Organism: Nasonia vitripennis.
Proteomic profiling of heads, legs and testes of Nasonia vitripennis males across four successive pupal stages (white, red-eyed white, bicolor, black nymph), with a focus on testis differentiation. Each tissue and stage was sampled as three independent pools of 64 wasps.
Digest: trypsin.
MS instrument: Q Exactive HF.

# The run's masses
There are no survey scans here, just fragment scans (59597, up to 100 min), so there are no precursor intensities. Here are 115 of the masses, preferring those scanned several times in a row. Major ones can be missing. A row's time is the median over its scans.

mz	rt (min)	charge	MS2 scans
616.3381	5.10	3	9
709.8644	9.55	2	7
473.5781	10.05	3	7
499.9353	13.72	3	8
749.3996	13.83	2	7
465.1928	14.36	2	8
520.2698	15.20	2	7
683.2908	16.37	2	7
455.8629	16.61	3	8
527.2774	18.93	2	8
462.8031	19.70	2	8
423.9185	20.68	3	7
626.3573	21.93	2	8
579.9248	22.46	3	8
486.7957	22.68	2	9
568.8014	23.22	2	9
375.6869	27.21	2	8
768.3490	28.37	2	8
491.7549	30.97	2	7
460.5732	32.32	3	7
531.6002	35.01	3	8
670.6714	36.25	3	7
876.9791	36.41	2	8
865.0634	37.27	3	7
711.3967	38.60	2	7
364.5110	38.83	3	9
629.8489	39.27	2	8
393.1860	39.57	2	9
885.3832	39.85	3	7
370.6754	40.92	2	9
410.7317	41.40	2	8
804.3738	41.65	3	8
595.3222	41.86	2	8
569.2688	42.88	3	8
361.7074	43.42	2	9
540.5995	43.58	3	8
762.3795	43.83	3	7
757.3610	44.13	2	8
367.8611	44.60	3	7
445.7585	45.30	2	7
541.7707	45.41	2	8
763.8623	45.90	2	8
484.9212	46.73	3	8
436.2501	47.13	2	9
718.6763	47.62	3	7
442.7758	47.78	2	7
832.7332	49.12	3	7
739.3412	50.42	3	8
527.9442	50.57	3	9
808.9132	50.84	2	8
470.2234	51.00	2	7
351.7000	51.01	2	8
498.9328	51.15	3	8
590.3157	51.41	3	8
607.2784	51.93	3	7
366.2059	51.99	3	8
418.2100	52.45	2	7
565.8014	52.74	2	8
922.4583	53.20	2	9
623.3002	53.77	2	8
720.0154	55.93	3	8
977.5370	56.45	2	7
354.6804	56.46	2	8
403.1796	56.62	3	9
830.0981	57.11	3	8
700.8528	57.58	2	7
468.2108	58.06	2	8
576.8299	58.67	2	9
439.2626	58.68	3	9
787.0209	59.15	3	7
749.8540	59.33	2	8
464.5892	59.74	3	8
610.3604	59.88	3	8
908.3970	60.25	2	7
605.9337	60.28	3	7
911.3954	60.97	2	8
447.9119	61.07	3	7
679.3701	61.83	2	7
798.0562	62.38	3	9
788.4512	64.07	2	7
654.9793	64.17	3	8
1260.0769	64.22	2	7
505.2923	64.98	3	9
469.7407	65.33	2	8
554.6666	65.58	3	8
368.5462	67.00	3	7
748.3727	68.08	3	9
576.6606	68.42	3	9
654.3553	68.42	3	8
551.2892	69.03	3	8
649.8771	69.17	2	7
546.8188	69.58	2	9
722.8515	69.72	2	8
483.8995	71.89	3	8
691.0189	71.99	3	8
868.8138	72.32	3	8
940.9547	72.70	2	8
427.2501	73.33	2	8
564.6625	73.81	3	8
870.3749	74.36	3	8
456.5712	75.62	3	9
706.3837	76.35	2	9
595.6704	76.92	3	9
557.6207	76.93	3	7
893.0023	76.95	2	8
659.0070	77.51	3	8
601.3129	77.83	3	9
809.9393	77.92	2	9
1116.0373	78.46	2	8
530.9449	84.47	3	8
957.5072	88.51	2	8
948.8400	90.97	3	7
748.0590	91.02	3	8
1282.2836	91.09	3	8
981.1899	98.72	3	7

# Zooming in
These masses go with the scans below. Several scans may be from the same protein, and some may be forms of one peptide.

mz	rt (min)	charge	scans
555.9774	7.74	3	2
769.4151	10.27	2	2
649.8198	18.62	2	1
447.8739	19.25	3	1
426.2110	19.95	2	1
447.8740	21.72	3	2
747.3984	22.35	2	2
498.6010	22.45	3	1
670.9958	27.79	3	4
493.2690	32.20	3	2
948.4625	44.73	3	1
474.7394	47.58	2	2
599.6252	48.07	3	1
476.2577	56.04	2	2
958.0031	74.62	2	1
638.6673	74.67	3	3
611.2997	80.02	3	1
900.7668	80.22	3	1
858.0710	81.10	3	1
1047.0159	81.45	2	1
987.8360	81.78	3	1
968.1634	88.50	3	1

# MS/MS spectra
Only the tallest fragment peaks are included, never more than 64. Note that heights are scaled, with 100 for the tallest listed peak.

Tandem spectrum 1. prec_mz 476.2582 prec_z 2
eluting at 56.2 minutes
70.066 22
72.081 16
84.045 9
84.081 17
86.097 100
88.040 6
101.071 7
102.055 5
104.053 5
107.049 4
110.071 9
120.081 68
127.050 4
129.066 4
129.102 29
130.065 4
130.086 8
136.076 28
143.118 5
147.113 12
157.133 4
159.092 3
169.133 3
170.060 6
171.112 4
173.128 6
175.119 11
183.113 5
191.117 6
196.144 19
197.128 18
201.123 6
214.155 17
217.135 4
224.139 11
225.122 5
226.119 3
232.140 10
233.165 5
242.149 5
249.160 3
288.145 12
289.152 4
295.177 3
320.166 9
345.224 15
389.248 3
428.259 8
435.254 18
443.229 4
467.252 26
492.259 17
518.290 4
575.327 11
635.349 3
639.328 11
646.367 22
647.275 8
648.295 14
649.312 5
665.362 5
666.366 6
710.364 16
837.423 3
Peak annotations:
* 84.05 = imm(Q-NH3)
* 86.10 = imm(L/I)
* 101.07 = a1+
* 104.05 = imm(M)
* 120.08 = imm(F)
* 143.12 = LG-CO internal
* 171.11 = LG internal
* 175.12 = y1+
* 214.16 = a2+
* 224.14 = b2-H2O+
* 225.12 = b2-NH3+
* 232.14 = y2+
* 242.15 = b2+
* 295.18 = b3-H2O+
* 320.17 = y5++
* 345.22 = y3+
* 428.26 = y4-CH4SO+
* 443.23 = b4-NH3+
* 467.25 = precursor-H2O++
* 492.26 = y4+
* 575.33 = y5-CH4SO+
* 639.33 = y5+
* 646.37 = y6-CH4SO+
* 710.36 = y6+
Matches:
#1 QLAFM(+15.99)LGR - 99%

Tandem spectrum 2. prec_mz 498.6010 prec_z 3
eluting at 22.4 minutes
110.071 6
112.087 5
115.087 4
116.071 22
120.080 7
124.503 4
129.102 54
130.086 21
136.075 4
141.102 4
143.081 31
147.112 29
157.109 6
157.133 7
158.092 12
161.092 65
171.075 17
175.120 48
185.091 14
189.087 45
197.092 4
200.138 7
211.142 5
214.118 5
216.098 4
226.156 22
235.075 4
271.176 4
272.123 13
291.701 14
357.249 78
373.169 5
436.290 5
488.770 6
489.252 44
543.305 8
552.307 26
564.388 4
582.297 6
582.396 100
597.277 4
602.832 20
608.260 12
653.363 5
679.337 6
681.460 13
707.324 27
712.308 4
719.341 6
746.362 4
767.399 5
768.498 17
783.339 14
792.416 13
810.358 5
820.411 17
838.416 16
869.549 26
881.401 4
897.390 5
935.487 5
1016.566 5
Peak annotations:
* 129.10 = y1-H2O+
* 130.09 = y1-NH3+
* 147.11 = y1+
* 161.09 = a2+
* 171.08 = b2-H2O+
* 189.09 = b2+
* 211.14 = PL internal
* 226.16 = PK internal
* 235.08 = SM(+15.99) internal
* 272.12 = b3-H2O+
* 291.70 = y5++
* 357.25 = y3+
* 373.17 = b4-H2O+
* 436.29 = PKPL internal
* 543.31 = y10-H2O++
* 552.31 = y10++
* 582.40 = y5+
* 602.83 = y11++
* 653.36 = y12++
* 681.46 = y6+
* 768.50 = y7+
* 869.55 = y8+
* 1016.57 = y9+
Matches:
#1 TSTTSM(+15.99)TSVPKPLK - 99%
Probably mixed in: RAC(+57.02)YGVLR [z=2] - y1+ 175.12, b5+ 608.26, b6+ 707.32, b7+ 820.41, y7+ 838.42

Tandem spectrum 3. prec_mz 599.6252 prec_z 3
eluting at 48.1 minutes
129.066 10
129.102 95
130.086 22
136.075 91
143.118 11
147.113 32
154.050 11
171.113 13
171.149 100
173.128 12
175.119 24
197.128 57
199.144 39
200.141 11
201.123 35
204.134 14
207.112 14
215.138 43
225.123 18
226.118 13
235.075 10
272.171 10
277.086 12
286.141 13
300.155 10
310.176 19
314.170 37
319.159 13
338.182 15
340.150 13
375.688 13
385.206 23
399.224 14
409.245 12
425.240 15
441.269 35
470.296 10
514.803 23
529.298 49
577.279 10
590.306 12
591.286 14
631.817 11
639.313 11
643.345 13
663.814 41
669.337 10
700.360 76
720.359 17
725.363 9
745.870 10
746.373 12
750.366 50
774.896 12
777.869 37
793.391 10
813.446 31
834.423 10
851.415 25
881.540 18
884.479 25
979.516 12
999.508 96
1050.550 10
Peak annotations:
* 129.10 = y1-H2O+
* 130.09 = y1-NH3+
* 136.08 = imm(Y)
* 147.11 = y1+
* 215.14 = a2+
* 225.12 = b2-H2O+
* 310.18 = y2+
* 340.15 = b3-H2O+
* 375.69 = y6++
* 409.25 = y3+
* 590.31 = y10++
* 631.82 = y11-CH4SO++
* 663.81 = y11++
* 720.36 = y12++
* 745.87 = y13-CH4SO++
* 746.37 = y13-CH4SO++ M+1
* 750.37 = y6+
* 777.87 = y13++
* 834.42 = y14++
* 851.42 = y7+
* 979.52 = y8+
* 1050.55 = y9+
Matches:
#1 ELDIM(+15.99)EAKTPEDVYK - 99%

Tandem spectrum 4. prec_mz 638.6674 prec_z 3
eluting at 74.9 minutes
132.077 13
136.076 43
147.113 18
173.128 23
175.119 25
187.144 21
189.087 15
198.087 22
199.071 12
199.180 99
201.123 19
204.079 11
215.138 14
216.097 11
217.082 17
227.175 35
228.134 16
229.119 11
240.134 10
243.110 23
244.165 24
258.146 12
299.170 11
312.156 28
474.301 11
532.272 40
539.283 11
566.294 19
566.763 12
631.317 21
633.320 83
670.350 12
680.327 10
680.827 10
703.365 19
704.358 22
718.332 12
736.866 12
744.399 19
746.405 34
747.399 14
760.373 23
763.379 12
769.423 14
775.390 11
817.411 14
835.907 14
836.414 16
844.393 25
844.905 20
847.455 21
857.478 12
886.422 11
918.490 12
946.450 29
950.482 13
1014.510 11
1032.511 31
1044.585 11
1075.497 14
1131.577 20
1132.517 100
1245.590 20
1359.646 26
Peak annotations:
* 136.08 = imm(Y)
* 175.12 = y1+
* 198.09 = GSA-H2O internal
* 199.18 = a2+
* 216.10 = GSA internal
* 227.18 = b2+
* 240.13 = LGS-H2O internal
* 258.15 = LGS internal
* 299.17 = ALN internal
* 566.29 = y4+
* 566.76 = y9++
* 680.33 = y11++
* 680.83 = y11++ M+1
* 736.87 = y12++
* 760.37 = y6+
* 763.38 = y13-H2O++
* 835.91 = y15-NH3++
* 836.41 = y15-NH3++ M+1
* 946.45 = y7+
* 1075.50 = y8+
* 1132.52 = y9+
* 1245.59 = y10+
* 1359.65 = y11+
Matches:
#1 ILGSALNIGEWGHEYVR - 99%

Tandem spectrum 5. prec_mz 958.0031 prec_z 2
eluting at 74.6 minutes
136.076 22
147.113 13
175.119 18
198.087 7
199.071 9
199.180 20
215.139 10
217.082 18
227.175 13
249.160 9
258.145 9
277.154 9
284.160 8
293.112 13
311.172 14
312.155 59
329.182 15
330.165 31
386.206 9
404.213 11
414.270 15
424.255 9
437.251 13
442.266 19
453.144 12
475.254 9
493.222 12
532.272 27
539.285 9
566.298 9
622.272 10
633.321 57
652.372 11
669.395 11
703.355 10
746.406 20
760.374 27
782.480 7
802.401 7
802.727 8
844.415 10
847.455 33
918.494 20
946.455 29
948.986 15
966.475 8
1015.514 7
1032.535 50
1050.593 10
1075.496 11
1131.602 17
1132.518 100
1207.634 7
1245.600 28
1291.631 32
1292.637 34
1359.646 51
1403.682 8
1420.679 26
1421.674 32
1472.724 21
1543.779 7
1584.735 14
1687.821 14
Peak annotations:
* 136.08 = imm(Y)
* 175.12 = y1+
* 199.18 = a2+
* 227.18 = b2+
* 258.15 = LGS internal
* 329.18 = LGSA internal
* 386.21 = SALN internal
* 414.27 = a5+
* 424.26 = b5-H2O+
* 437.25 = y3+
* 442.27 = b5+
* 566.30 = y4+
* 652.37 = b7-NH3+
* 669.40 = b7+
* 703.36 = y5+
* 760.37 = y6+
* 782.48 = b8+
* 844.42 = y15++
* 946.46 = y7+
* 948.99 = precursor-NH3++
* 1075.50 = y8+
* 1132.52 = y9+
* 1245.60 = y10+
* 1359.65 = y11+
* 1472.72 = y12+
* 1543.78 = y13+
* 1687.82 = y15+
Matches:
#1 ILGSALNIGEWGHEYVR via the M+1 peak - 99%

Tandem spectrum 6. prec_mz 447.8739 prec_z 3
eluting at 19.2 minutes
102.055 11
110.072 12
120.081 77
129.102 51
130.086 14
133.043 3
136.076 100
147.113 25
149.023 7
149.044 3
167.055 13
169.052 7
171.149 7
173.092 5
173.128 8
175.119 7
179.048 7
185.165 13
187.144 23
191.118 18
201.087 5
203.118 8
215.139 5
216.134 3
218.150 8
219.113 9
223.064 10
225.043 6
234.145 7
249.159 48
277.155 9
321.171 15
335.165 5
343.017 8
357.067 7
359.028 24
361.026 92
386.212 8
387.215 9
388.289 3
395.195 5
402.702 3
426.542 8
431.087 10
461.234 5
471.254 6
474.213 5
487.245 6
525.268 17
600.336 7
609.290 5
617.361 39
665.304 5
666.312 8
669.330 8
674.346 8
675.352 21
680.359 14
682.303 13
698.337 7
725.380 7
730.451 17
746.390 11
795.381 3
Peak annotations:
* 110.07 = imm(H)
* 120.08 = imm(F)
* 129.10 = y1-H2O+
* 130.09 = y1-NH3+
* 136.08 = imm(Y)
* 147.11 = y1+
* 335.17 = b5++
* 395.20 = y3+
* 426.54 = precursor-CH4SO+++
* 474.21 = b7++
* 609.29 = y5-CH4SO+
* 669.33 = b5+
Matches:
#1 FMRPHYDTM(+15.99)K - 90%

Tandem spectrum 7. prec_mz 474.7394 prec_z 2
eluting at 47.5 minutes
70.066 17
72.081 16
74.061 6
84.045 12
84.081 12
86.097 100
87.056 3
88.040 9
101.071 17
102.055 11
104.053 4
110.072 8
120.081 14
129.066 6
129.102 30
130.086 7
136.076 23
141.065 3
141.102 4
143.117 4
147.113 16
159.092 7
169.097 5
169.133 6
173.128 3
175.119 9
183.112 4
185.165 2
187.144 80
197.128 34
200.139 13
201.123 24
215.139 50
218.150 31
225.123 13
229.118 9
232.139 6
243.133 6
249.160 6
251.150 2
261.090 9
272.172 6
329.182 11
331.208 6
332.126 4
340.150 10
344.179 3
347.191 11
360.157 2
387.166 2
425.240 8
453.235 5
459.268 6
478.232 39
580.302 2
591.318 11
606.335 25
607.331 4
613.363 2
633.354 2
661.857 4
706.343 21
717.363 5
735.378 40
Peak annotations:
* 84.05 = imm(E-H2O)
* 84.08 = imm(K-NH3)
* 86.10 = imm(L/I)
* 88.04 = imm(D)
* 102.06 = a1+
* 104.05 = imm(M)
* 129.10 = y1-H2O+
* 130.09 = y1-NH3+
* 147.11 = y1+
* 200.14 = y2-H2O+
* 201.12 = y2-NH3+
* 215.14 = a2+
* 218.15 = y2+
* 225.12 = b2-H2O+
* 229.12 = LD internal
* 243.13 = b2+
* 261.09 = ME internal
* 329.18 = y3-H2O+
* 332.13 = MEA internal
* 340.15 = b3-H2O+
* 347.19 = y3+
* 360.16 = DIM internal
* 453.24 = b4-H2O+
* 478.23 = y4+
* 591.32 = y5+
* 706.34 = y6+
Matches:
#1 ELDIMEAK - 99%

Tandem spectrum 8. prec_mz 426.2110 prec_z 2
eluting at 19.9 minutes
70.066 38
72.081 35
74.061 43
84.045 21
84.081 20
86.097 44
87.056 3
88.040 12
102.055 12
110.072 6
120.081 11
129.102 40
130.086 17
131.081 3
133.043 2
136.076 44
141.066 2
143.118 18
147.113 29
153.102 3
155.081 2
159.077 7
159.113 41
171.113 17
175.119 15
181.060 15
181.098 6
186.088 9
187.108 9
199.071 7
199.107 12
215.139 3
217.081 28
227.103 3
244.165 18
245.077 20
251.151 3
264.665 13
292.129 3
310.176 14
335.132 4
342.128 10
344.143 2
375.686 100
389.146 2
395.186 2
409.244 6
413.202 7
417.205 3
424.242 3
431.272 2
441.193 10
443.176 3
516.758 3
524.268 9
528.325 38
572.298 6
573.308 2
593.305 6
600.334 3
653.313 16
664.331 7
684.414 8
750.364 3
Relative to scan 3, this peptide measures about 945.45 Da lighter. Shared peaks include that scan's y1+, y2+, y3+, y6+ and y6++.
Peak annotations:
* 70.07 = imm(P)
* 72.08 = imm(V)
* 74.06 = a1+
* 84.05 = imm(E-H2O)
* 84.08 = imm(K-NH3)
* 88.04 = imm(D)
* 102.06 = imm(E)
* 129.10 = y1-H2O+
* 130.09 = y1-NH3+
* 136.08 = imm(Y)
* 147.11 = y1+
* 171.11 = a2+
* 181.10 = b2-H2O+
* 199.11 = b2+
* 217.08 = ED-CO internal
* 227.10 = PE internal
* 245.08 = ED internal
* 310.18 = y2+
* 342.13 = PED internal
* 344.14 = EDV internal
* 375.69 = y6++
* 409.24 = y3+
* 417.21 = precursor-H2O++
* 443.18 = b4+
* 524.27 = y4+
* 653.31 = y5+
* 750.36 = y6+
Matches:
#1 TPEDVYK - 99%

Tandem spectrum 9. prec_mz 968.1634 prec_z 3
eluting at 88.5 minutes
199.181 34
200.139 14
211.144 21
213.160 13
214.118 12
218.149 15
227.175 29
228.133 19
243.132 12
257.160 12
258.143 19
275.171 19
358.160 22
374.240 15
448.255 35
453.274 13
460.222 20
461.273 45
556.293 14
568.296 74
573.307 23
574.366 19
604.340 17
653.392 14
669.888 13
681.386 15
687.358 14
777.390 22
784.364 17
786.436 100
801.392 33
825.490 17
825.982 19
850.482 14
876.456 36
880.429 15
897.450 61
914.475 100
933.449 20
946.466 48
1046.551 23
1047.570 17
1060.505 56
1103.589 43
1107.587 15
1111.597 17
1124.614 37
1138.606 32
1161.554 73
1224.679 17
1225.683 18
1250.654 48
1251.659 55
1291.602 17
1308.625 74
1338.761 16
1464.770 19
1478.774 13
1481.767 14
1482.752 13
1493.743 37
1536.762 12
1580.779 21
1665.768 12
Peak annotations:
* 200.14 = LN-CO internal
* 211.14 = LP internal
* 228.13 = LN internal
* 243.13 = IE internal
* 257.16 = y2-H2O+
* 258.14 = y2-NH3+
* 275.17 = y2+
* 358.16 = IED internal
* 374.24 = y3+
* 453.27 = PLIE internal
* 460.22 = b4+
* 461.27 = y4+
* 568.30 = PLIED internal
* 573.31 = b5+
* 681.39 = PLIEDI internal
* 687.36 = b6+
* 784.36 = b7-NH3+
* 786.44 = y7+
* 801.39 = b7+
* 850.48 = b8-CH4SO+
* 897.45 = b8-NH3+
* 914.48 = b8+
* 946.47 = y8+
* 1060.51 = y9+
* 1107.59 = b10-NH3+
* 1124.61 = b10+
* 1161.55 = y10+
* 1291.60 = y11-NH3+
* 1308.63 = y11+
* 1481.77 = b13+
* 1665.77 = y14+
Matches:
#1 LAM(+15.99)QLNNLPLIEDIFTNC(+57.02)PDLSVQK - 99%
Probably mixed in: ILTEDPKVQSILVNVFGGIVNC(+57.02)ATIAK [z=3] - y2+ 218.15, b2+ 227.18, y7+ 777.39, y8+ 876.46, y11+ 1103.59, b10+ 1111.60, b11+ 1224.68, y12+ 1250.65

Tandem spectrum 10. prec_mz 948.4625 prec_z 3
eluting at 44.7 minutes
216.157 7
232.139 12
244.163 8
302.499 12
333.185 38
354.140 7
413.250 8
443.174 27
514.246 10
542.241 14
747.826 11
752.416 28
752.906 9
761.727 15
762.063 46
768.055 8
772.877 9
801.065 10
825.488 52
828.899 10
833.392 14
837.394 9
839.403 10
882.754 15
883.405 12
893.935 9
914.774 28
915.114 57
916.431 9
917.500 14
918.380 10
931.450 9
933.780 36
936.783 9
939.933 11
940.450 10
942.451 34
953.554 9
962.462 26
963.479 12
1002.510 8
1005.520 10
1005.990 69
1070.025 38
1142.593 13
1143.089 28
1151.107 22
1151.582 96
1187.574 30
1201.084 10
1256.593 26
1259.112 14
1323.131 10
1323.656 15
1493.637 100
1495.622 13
Peak annotations:
* 333.19 = y3+
* 443.17 = b4+
* 514.25 = a5+
* 542.24 = b5+
* 772.88 = y15++
* 828.90 = b14++
* 833.39 = b7+
* 837.39 = y16++
* 839.40 = y23+++
* 893.94 = y17++
* 914.77 = y25+++
* 915.11 = y25+++ M+1
* 942.45 = precursor-H2O+++
* 962.46 = y18++
* 1005.99 = y19++
* 1070.03 = y20++
* 1151.58 = y21++
* 1187.57 = y12+
* 1201.08 = y22++
* 1323.13 = y24++
Matches:
#1 TPEDVYKSHLENSRPPFGGGQVDSAR - 90%

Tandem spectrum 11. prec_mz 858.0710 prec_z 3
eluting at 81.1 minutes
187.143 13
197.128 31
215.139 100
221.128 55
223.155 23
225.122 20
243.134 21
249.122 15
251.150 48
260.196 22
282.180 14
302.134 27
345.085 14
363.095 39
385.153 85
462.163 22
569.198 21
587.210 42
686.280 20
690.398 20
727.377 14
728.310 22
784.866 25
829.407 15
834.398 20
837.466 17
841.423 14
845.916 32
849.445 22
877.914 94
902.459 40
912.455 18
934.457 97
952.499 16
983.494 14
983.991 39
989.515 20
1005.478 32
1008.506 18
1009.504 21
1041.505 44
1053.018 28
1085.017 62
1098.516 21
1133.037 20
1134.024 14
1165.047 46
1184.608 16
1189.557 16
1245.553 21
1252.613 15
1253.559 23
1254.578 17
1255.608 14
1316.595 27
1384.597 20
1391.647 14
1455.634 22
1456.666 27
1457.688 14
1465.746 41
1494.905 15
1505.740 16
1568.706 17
Peak annotations:
* 215.14 = a2+
* 225.12 = b2-H2O+
* 243.13 = b2+
* 260.20 = y2+
* 302.13 = SDV internal
* 345.09 = C(+57.02)SD-H2O internal
* 363.10 = C(+57.02)SD internal
* 385.15 = b3-H2O+
* 462.16 = C(+57.02)SDV internal
* 587.21 = b5-H2O+
* 686.28 = b6-H2O+
* 784.87 = y13++
* 834.40 = y14++
* 845.92 = y15-CH4SO++
* 877.91 = y15++
* 902.46 = y16-CH4SO++
* 934.46 = y16++
* 983.99 = y17++
* 1005.48 = y8+
* 1009.50 = y18-CH4SO++
* 1041.51 = y18++
* 1053.02 = y19-CH4SO++
* 1085.02 = y19++
* 1133.04 = y20-CH4SO++
* 1165.05 = y20++
* 1189.56 = y10-CH4SO+
* 1253.56 = y10+
* 1384.60 = y11+
* 1391.65 = y12-CH4SO+
* 1455.63 = y12+
* 1568.71 = y13+
Matches:
#1 ELC(+57.02)SDVISVLAMTM(+15.99)GENREC(+57.02)LK via the M+1 peak - 95%

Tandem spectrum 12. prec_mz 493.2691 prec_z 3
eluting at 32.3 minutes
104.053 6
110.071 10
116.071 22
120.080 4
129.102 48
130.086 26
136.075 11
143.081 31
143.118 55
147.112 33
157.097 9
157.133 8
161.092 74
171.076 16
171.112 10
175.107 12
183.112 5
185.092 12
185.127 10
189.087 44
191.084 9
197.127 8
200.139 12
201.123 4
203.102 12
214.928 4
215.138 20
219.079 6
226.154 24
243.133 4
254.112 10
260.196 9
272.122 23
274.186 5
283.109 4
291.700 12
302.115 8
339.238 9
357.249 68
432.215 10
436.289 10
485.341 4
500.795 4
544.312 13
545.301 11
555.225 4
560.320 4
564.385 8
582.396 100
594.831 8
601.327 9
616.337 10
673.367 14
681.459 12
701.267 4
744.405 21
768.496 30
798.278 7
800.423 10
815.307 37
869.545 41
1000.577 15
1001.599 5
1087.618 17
Against scan 2, this peptide measures about 16.00 Da lighter. Shared peaks include scan 2's b2+, y1+, y3+, y5+, y5++, y6+, y7+ and y8+. Shifted by that mass, divided by the ion's charge: that scan's y9+ to 1000.58, y10++ to 544.31, y11++ to 594.83.
Peak annotations:
* 104.05 = imm(M)
* 129.10 = y1-H2O+
* 130.09 = y1-NH3+
* 147.11 = y1+
* 161.09 = a2+
* 171.08 = b2-H2O+
* 175.11 = TT-CO internal
* 185.09 = TT-H2O internal
* 189.09 = b2+
* 191.08 = SM-CO internal
* 197.13 = VP internal
* 203.10 = TT internal
* 219.08 = SM internal
* 226.15 = PK internal
* 260.20 = y2+
* 272.12 = b3-H2O+
* 291.70 = y5++
* 339.24 = y3-H2O+
* 357.25 = y3+
* 436.29 = PKPL internal
* 485.34 = y4+
* 500.80 = y9++
* 544.31 = y10++
* 582.40 = y5+
* 594.83 = y11++
* 681.46 = y6+
* 768.50 = y7+
* 869.55 = y8+
* 1000.58 = y9+
* 1087.62 = y10+
Matches:
#1 TSTTSMTSVPKPLK - 99%

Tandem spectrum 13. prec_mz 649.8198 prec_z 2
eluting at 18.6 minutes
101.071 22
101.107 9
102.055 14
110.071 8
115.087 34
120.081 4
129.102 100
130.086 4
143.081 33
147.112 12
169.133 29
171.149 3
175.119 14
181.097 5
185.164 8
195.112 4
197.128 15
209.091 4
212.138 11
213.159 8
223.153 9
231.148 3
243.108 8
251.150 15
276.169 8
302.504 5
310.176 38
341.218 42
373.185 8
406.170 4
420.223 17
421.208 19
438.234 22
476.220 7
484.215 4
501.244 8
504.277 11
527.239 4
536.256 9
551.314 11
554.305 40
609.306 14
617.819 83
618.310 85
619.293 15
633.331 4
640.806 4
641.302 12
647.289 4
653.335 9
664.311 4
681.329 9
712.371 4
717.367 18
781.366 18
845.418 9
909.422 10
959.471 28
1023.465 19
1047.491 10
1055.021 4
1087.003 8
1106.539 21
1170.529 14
Peak annotations:
* 101.07 = imm(Q)
* 101.11 = a1+
* 120.08 = imm(F)
* 175.12 = y1+
* 276.17 = b2+
* 373.19 = b3-NH3+
* 406.17 = NQY internal
* 501.24 = b4-NH3+
* 554.31 = y5-CH4SO+
* 617.82 = precursor-CH4SO++
* 618.31 = y5+
* 640.81 = precursor-H2O++
* 641.30 = precursor-NH3++
* 653.34 = a5+
* 664.31 = b5-NH3+
* 681.33 = b5+
* 717.37 = y6-CH4SO+
* 781.37 = y6+
* 845.42 = y7-CH4SO+
* 909.42 = y7+
* 959.47 = b8-H2O+
* 1023.47 = y8+
* 1106.54 = y9-CH4SO+
* 1170.53 = y9+
Matches:
#1 KFNQYPQAM(+15.99)R - 99%

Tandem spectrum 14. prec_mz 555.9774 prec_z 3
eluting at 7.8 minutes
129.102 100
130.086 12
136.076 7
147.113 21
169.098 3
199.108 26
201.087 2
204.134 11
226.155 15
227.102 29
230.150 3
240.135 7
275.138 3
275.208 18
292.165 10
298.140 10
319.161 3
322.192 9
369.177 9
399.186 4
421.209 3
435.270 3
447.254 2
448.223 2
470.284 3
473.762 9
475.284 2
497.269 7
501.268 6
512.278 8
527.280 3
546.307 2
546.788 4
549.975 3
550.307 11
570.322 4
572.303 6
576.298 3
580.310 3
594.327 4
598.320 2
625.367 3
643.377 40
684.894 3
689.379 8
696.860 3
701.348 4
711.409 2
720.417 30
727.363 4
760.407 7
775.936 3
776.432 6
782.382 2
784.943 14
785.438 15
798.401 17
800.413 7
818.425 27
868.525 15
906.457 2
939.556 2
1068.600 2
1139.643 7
Peak annotations:
* 129.10 = y1-H2O+
* 130.09 = y1-NH3+
* 147.11 = y1+
* 169.10 = AP internal
* 199.11 = a2+
* 201.09 = EA internal
* 226.16 = PK internal
* 227.10 = b2+
* 230.15 = TK internal
* 240.14 = PAA internal
* 275.21 = y2+
* 298.14 = b3+
* 322.19 = y6++
* 369.18 = AEAP internal
* 399.19 = b4+
* 448.22 = b9++
* 470.28 = y9++
* 475.28 = y4+
* 497.27 = PAAEK internal
* 512.28 = b10++
* 527.28 = b5+
* 549.98 = precursor-H2O+++
* 550.31 = precursor-NH3+++
* 570.32 = y11++
* 580.31 = b6-H2O+
* 594.33 = PKPAAE internal
* 598.32 = b6+
* 625.37 = y6-H2O+
* 643.38 = y6+
* 684.89 = y13++
* 711.41 = y14-H2O++
* 720.42 = y14++
* 727.36 = b7+
* 760.41 = b15++
* 775.94 = y15-H2O++
* 776.43 = y15-NH3++
* 784.94 = y15++
* 785.44 = y15++ M+1
* 798.40 = b8+
* 868.53 = y8+
* 939.56 = y9+
* 1068.60 = y10+
* 1139.64 = y11+
Matches:
#1 PEATKAEAPKPAAEKK - 99%

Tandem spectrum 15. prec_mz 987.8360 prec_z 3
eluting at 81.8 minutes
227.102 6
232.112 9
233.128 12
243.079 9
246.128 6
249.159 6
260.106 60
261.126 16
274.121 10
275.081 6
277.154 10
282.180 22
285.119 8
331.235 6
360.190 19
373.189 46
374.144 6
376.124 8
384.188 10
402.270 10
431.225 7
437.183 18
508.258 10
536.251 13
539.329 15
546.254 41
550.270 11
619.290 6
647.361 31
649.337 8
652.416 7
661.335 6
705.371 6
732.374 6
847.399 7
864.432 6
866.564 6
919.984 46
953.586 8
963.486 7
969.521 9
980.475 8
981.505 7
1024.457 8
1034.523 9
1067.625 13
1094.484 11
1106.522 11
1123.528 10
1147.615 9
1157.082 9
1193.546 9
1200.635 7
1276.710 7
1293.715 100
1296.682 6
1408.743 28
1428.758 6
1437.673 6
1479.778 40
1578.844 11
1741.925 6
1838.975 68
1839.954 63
Peak annotations:
* 227.10 = PE internal
* 232.11 = a2+
* 246.13 = C(+57.02)L-CO internal
* 249.16 = LY-CO internal
* 260.11 = b2+
* 274.12 = C(+57.02)L internal
* 275.08 = NC(+57.02) internal
* 277.15 = LY internal
* 331.24 = y3+
* 360.19 = VPY internal
* 373.19 = b3+
* 402.27 = y4+
* 431.23 = PYVA internal
* 437.18 = C(+57.02)LY internal
* 508.26 = a4+
* 536.25 = b4+
* 539.33 = y5+
* 546.25 = PYVAD internal
* 550.27 = C(+57.02)LYL internal
* 647.36 = y12++
* 649.34 = b5+
* 652.42 = y6+
* 732.37 = b6-H2O+
* 847.40 = b7-NH3+
* 864.43 = b7+
* 919.98 = y17++
* 953.59 = y9+
* 969.52 = y18++
* 1024.46 = b8+
* 1067.63 = y10+
* 1123.53 = b9+
* 1157.08 = y21++
* 1293.72 = y12+
* 1408.74 = y13+
* 1479.78 = y14+
* 1578.84 = y15+
* 1741.93 = y16+
* 1838.98 = y17+
Matches:
#1 VC(+57.02)LYLTNC(+57.02)VPYVADPENSTLLHAALK - 99%

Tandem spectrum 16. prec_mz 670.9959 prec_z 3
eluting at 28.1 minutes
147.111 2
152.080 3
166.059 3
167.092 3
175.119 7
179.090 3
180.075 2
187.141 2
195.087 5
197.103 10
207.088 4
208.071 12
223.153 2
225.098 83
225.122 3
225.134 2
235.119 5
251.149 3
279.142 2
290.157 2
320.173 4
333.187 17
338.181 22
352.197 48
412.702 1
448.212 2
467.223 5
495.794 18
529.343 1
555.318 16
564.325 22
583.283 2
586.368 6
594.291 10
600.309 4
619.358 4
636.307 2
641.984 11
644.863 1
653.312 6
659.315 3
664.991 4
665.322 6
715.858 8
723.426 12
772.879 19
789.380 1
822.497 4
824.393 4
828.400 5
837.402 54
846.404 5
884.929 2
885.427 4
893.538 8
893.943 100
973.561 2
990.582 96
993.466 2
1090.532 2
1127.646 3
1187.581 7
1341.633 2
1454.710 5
Against scan 10, this peptide measures about 832.40 Da lighter. Recurring here: scan 10's y3+, y12+, y15++, y16++ and y17++. Shifted by that mass, divided by the ion's charge: that scan's b14++ to 412.70 (b7++ here).
Peak annotations:
* 175.12 = y1+
* 197.10 = a2+
* 207.09 = b2-H2O+
* 223.15 = HL-CO internal
* 225.10 = b2+
* 251.15 = HL internal
* 320.17 = b3-H2O+
* 333.19 = y3+
* 338.18 = b3+
* 412.70 = b7++
* 448.21 = y4+
* 467.22 = b4+
* 583.28 = b10++
* 594.29 = y12++
* 641.98 = y18+++
* 664.99 = precursor-H2O+++
* 665.32 = precursor-NH3+++
* 715.86 = y14++
* 772.88 = y15++
* 789.38 = y8+
* 824.39 = b7+
* 828.40 = y9-H2O+
* 837.40 = y16++
* 846.40 = y9+
* 884.93 = y17-H2O++
* 885.43 = y17-NH3++
* 893.94 = y17++
* 993.47 = y10+
* 1090.53 = y11+
* 1187.58 = y12+
Matches:
#1 SHLENSRPPFGGGQVDSAR - 99%

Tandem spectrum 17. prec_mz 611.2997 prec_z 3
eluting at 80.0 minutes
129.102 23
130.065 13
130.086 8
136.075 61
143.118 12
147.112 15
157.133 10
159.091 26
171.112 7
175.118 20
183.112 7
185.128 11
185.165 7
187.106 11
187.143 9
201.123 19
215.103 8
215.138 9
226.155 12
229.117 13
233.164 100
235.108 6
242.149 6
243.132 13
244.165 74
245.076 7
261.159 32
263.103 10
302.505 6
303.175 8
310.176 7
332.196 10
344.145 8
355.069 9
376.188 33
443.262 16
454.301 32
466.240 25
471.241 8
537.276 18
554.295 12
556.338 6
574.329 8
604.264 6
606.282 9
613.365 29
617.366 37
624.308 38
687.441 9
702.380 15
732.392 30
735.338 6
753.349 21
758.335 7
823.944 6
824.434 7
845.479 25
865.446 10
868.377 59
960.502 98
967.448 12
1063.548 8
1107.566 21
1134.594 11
Peak annotations:
* 136.08 = imm(Y)
* 157.13 = a2+
* 175.12 = y1+
* 185.13 = b2+
* 303.18 = y2+
* 332.20 = b3+
* 344.15 = VDE internal
* 466.24 = y3+
* 537.28 = y4+
* 624.31 = y5+
* 702.38 = b6+
* 735.34 = y6-H2O+
* 753.35 = y6+
* 865.45 = b7+
* 868.38 = y7+
* 967.45 = y8+
Matches:
#1 LAFLEQYVDESAYQR - 99%

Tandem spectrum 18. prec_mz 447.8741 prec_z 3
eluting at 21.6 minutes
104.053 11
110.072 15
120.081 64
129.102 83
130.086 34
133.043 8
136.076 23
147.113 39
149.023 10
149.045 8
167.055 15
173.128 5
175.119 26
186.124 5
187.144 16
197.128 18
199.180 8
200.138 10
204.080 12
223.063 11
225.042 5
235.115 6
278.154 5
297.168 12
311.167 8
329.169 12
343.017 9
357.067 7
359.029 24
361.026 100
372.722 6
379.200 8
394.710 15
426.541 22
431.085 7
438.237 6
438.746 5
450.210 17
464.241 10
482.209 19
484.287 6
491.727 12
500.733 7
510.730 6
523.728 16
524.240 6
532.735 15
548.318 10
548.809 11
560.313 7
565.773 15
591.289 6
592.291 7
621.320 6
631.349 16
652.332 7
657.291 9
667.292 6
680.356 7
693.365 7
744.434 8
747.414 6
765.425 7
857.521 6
Peak annotations:
* 104.05 = imm(M)
* 110.07 = imm(H)
* 120.08 = imm(F)
* 129.10 = y1-H2O+
* 130.09 = y1-NH3+
* 136.08 = imm(Y)
* 147.11 = y1+
* 278.15 = y2+
* 379.20 = y3+
* 426.54 = precursor-CH4SO+++
* 482.21 = b7++
* 523.73 = b8-H2O++
* 532.74 = b8++
* 657.29 = y5+
Matches:
#1 FM(+15.99)RPHYDTMK - 90%

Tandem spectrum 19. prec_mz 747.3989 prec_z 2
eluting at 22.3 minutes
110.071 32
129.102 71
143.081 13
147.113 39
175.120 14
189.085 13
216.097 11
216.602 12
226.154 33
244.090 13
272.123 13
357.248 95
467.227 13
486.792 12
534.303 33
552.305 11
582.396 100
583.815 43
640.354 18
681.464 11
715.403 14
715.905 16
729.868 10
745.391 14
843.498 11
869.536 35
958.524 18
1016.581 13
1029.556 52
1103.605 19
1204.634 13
Same neutral mass as scan 2, at another charge and at about the same time. Recurring here: that scan's b2+, y1+, y3+, y5+, y6+, y8+, y9+ and y10++.
Peak annotations:
* 129.10 = y1-H2O+
* 147.11 = y1+
* 189.09 = b2+
* 226.15 = PK internal
* 272.12 = b3-H2O+
* 357.25 = y3+
* 552.31 = y10++
* 582.40 = y5+
* 681.46 = y6+
* 869.54 = y8+
* 1016.58 = y9+
* 1103.61 = y10+
Matches:
#1 TSTTSM(+15.99)TSVPKPLK - 99%

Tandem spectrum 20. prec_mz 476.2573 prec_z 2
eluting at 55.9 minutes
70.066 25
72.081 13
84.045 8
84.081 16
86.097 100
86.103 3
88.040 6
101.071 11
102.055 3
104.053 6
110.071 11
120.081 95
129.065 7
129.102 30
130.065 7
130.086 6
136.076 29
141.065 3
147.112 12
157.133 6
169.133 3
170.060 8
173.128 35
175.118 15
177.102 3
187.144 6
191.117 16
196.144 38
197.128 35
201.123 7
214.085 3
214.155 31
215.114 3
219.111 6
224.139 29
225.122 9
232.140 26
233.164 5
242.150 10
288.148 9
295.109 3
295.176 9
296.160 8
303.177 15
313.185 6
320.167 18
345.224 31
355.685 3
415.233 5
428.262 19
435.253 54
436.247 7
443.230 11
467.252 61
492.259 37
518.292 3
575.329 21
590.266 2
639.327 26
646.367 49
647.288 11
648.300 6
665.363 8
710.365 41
Same precursor as scan 1 and at about the same time. Shared peaks include that scan's b2+, y1+, y2+, y3+, y4+, y5+, y5++ and y6+.
Peak annotations:
* 84.05 = imm(Q-NH3)
* 86.10 = imm(L/I)
* 101.07 = a1+
* 104.05 = imm(M)
* 120.08 = imm(F)
* 175.12 = y1+
* 191.12 = AF-CO internal
* 214.16 = a2+
* 215.11 = y2-NH3+
* 219.11 = AF internal
* 224.14 = b2-H2O+
* 225.12 = b2-NH3+
* 232.14 = y2+
* 242.15 = b2+
* 295.11 = FM(+15.99) internal
* 295.18 = b3-H2O+
* 296.16 = b3-NH3+
* 313.19 = b3+
* 320.17 = y5++
* 345.22 = y3+
* 355.69 = y6++
* 428.26 = y4-CH4SO+
* 443.23 = b4-NH3+
* 467.25 = precursor-H2O++
* 492.26 = y4+
* 575.33 = y5-CH4SO+
* 590.27 = b5-NH3+
* 639.33 = y5+
* 646.37 = y6-CH4SO+
* 710.37 = y6+
Matches:
#1 QLAFM(+15.99)LGR - 99%

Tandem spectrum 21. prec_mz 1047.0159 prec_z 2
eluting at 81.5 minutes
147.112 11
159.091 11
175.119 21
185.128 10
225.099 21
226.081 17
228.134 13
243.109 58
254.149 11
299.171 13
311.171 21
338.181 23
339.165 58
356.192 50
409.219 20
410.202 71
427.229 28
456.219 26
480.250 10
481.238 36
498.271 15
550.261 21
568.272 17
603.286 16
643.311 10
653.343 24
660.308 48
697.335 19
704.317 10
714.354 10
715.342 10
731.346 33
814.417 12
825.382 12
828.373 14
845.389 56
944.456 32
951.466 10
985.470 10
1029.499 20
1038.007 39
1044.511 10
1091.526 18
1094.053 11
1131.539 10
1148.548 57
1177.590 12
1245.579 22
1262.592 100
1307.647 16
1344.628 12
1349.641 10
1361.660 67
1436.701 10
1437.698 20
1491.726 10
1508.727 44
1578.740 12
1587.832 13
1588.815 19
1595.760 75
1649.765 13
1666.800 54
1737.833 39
Peak annotations:
* 147.11 = y1+
* 185.13 = LA internal
* 225.10 = b2-H2O+
* 226.08 = b2-NH3+
* 228.13 = NL internal
* 243.11 = b2+
* 299.17 = NLA internal
* 338.18 = b3-H2O+
* 339.17 = b3-NH3+
* 356.19 = b3+
* 409.22 = b4-H2O+
* 410.20 = b4-NH3+
* 427.23 = b4+
* 456.22 = y4+
* 481.24 = b5-NH3+
* 498.27 = b5+
* 568.27 = b6-NH3+
* 603.29 = y5+
* 660.31 = y6+
* 714.35 = b7-H2O+
* 715.34 = b7-NH3+
* 731.35 = y7+
* 825.38 = y16-NH3++
* 845.39 = y8+
* 944.46 = y9+
* 985.47 = b10-NH3+
* 1038.01 = precursor-H2O++
* 1091.53 = y10+
* 1148.55 = y11+
* 1262.59 = y12+
* 1344.63 = y13-NH3+
* 1361.66 = y13+
* 1508.73 = y14+
* 1578.74 = y15-NH3+
* 1595.76 = y15+
* 1649.77 = y16-NH3+
* 1666.80 = y16+
* 1737.83 = y17+
Matches:
#1 QNLAASFVNGFVNAGFGHDK - 99%

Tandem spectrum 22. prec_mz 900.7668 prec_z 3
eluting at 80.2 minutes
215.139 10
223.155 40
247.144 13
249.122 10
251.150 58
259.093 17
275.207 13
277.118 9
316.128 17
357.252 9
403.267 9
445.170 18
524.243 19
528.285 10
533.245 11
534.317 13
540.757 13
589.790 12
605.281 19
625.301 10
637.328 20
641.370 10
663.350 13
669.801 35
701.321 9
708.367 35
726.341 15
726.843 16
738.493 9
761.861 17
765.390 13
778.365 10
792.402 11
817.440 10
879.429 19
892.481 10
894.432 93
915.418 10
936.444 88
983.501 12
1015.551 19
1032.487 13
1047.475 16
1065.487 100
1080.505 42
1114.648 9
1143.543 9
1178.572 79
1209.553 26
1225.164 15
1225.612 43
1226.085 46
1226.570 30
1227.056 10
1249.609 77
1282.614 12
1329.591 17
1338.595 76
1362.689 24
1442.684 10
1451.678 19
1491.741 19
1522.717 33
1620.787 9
Peak annotations:
* 223.16 = a2+
* 251.15 = b2+
* 259.09 = EE internal
* 275.21 = y2+
* 316.13 = EW internal
* 403.27 = y3+
* 445.17 = EWE internal
* 524.24 = b5+
* 533.25 = y9++
* 540.76 = b10++
* 589.79 = y10++
* 605.28 = b11++
* 625.30 = y11++
* 637.33 = b6+
* 663.35 = y5+
* 669.80 = b12++
* 708.37 = b7+
* 726.34 = b13++
* 726.84 = b13++ M+1
* 761.86 = b14++
* 765.39 = b8+
* 879.43 = y7+
* 894.43 = b9+
* 936.44 = y8+
* 1032.49 = y18++
* 1047.48 = y9-H2O+
* 1065.49 = y9+
* 1080.51 = b10+
* 1178.57 = y10+
* 1209.55 = b11+
* 1249.61 = y11+
* 1338.60 = b12+
* 1362.69 = y12+
* 1451.68 = b13+
* 1491.74 = y13+
* 1522.72 = b14+
* 1620.79 = y14+
Matches:
#1 HLSGELAGEWEELAIEGSEEMQKK - 99%

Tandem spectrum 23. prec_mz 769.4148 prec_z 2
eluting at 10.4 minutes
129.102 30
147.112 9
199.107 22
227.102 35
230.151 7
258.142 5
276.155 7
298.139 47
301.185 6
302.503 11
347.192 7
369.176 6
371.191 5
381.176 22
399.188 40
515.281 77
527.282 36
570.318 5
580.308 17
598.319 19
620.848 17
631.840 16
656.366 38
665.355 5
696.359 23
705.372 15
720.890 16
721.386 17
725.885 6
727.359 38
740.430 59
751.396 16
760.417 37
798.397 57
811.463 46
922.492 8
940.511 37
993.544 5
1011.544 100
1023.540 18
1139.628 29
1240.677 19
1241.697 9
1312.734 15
Against scan 14, this peptide measures about 128.10 Da lighter. Shared peaks include that scan's b2+, b3+, b4+, b5+, b6+, b7+, b8+ and y1+. Moved by the same mass, divided by the ion's charge: scan 14's b15++ to 696.36 (b14++ here), y4+ to 347.19 (y3+ here), y6+ to 515.28 (y5+ here), y8+ to 740.43 (y7+ here), y9+ to 811.46 (y8+ here).
Peak annotations:
* 129.10 = y1-H2O+
* 147.11 = y1+
* 199.11 = a2+
* 227.10 = b2+
* 230.15 = TK internal
* 258.14 = y2-H2O+
* 276.16 = y2+
* 298.14 = b3+
* 301.19 = ATK internal
* 347.19 = y3+
* 369.18 = AEAP internal
* 371.19 = a4+
* 381.18 = b4-H2O+
* 399.19 = b4+
* 515.28 = y5+
* 527.28 = b5+
* 570.32 = y11++
* 580.31 = b6-H2O+
* 598.32 = b6+
* 620.85 = y12++
* 631.84 = b13++
* 656.37 = y13++
* 696.36 = b14++
* 720.89 = y14++
* 721.39 = y14++ M+1
* 727.36 = b7+
* 740.43 = y7+
* 760.42 = precursor-H2O++
* 798.40 = b8+
* 811.46 = y8+
* 922.49 = y9-H2O+
* 940.51 = y9+
* 993.54 = y10-H2O+
* 1011.54 = y10+
* 1023.54 = b10+
* 1139.63 = y11+
* 1240.68 = y12+
Matches:
#1 PEATKAEAPKPAAEK - 99%

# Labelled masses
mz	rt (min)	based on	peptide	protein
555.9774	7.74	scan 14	PEATKAEAPKPAAEKK	26S proteasome non-ATPase regulatory subunit 2 (A0A7M7GEY0)
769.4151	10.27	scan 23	PEATKAEAPKPAAEK	26S proteasome non-ATPase regulatory subunit 2 (A0A7M7GEY0)
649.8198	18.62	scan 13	KFNQYPQAM(+15.99)R	26S proteasome non-ATPase regulatory subunit 2 (A0A7M7GEY0)
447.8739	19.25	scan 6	FMRPHYDTM(+15.99)K	26S proteasome non-ATPase regulatory subunit 2 (A0A7M7GEY0)
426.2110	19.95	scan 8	TPEDVYK	26S proteasome non-ATPase regulatory subunit 2 (A0A7M7GEY0)
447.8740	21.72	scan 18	FM(+15.99)RPHYDTMK	26S proteasome non-ATPase regulatory subunit 2 (A0A7M7GEY0)
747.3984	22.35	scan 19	TSTTSM(+15.99)TSVPKPLK	26S proteasome non-ATPase regulatory subunit 2 (A0A7M7GEY0)
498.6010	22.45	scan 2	TSTTSM(+15.99)TSVPKPLK	26S proteasome non-ATPase regulatory subunit 2 (A0A7M7GEY0)
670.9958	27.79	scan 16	SHLENSRPPFGGGQVDSAR	26S proteasome non-ATPase regulatory subunit 2 (A0A7M7GEY0)
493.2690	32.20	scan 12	TSTTSMTSVPKPLK	26S proteasome non-ATPase regulatory subunit 2 (A0A7M7GEY0)
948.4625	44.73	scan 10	TPEDVYKSHLENSRPPFGGGQVDSAR	26S proteasome non-ATPase regulatory subunit 2 (A0A7M7GEY0)
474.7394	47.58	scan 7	ELDIMEAK	26S proteasome non-ATPase regulatory subunit 2 (A0A7M7GEY0)
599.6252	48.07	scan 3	ELDIM(+15.99)EAKTPEDVYK	26S proteasome non-ATPase regulatory subunit 2 (A0A7M7GEY0)
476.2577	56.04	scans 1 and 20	QLAFM(+15.99)LGR	26S proteasome non-ATPase regulatory subunit 2 (A0A7M7GEY0)
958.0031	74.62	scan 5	ILGSALNIGEWGHEYVR via the M+1 peak	26S proteasome non-ATPase regulatory subunit 2 (A0A7M7GEY0)
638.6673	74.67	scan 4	ILGSALNIGEWGHEYVR	26S proteasome non-ATPase regulatory subunit 2 (A0A7M7GEY0)
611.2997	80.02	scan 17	LAFLEQYVDESAYQR	26S proteasome non-ATPase regulatory subunit 2 (A0A7M7GEY0)
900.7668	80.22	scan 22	HLSGELAGEWEELAIEGSEEMQKK	26S proteasome non-ATPase regulatory subunit 2 (A0A7M7GEY0)
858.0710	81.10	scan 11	ELC(+57.02)SDVISVLAMTM(+15.99)GENREC(+57.02)LK via the M+1 peak	26S proteasome non-ATPase regulatory subunit 2 (A0A7M7GEY0)
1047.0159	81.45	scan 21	QNLAASFVNGFVNAGFGHDK	26S proteasome non-ATPase regulatory subunit 2 (A0A7M7GEY0)
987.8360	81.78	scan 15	VC(+57.02)LYLTNC(+57.02)VPYVADPENSTLLHAALK	26S proteasome non-ATPase regulatory subunit 2 (A0A7M7GEY0)
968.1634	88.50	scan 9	LAM(+15.99)QLNNLPLIEDIFTNC(+57.02)PDLSVQK	26S proteasome non-ATPase regulatory subunit 2 (A0A7M7GEY0)

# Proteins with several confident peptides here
- Scans 1, 2, 3, 4, 5, 6, 7, 8, 9, 10, 11, 12, 13, 14, 15, 16, 17, 18, 19, 20, 21, 22 and 23: 18 peptides of 26S proteasome non-ATPase regulatory subunit 2 (100121377, A0A7M7GEY0). These scans cover residues 2-17, 66-89, 102-123, 126-166, 197-237, 241-283 and 319-372 of its 893 residues.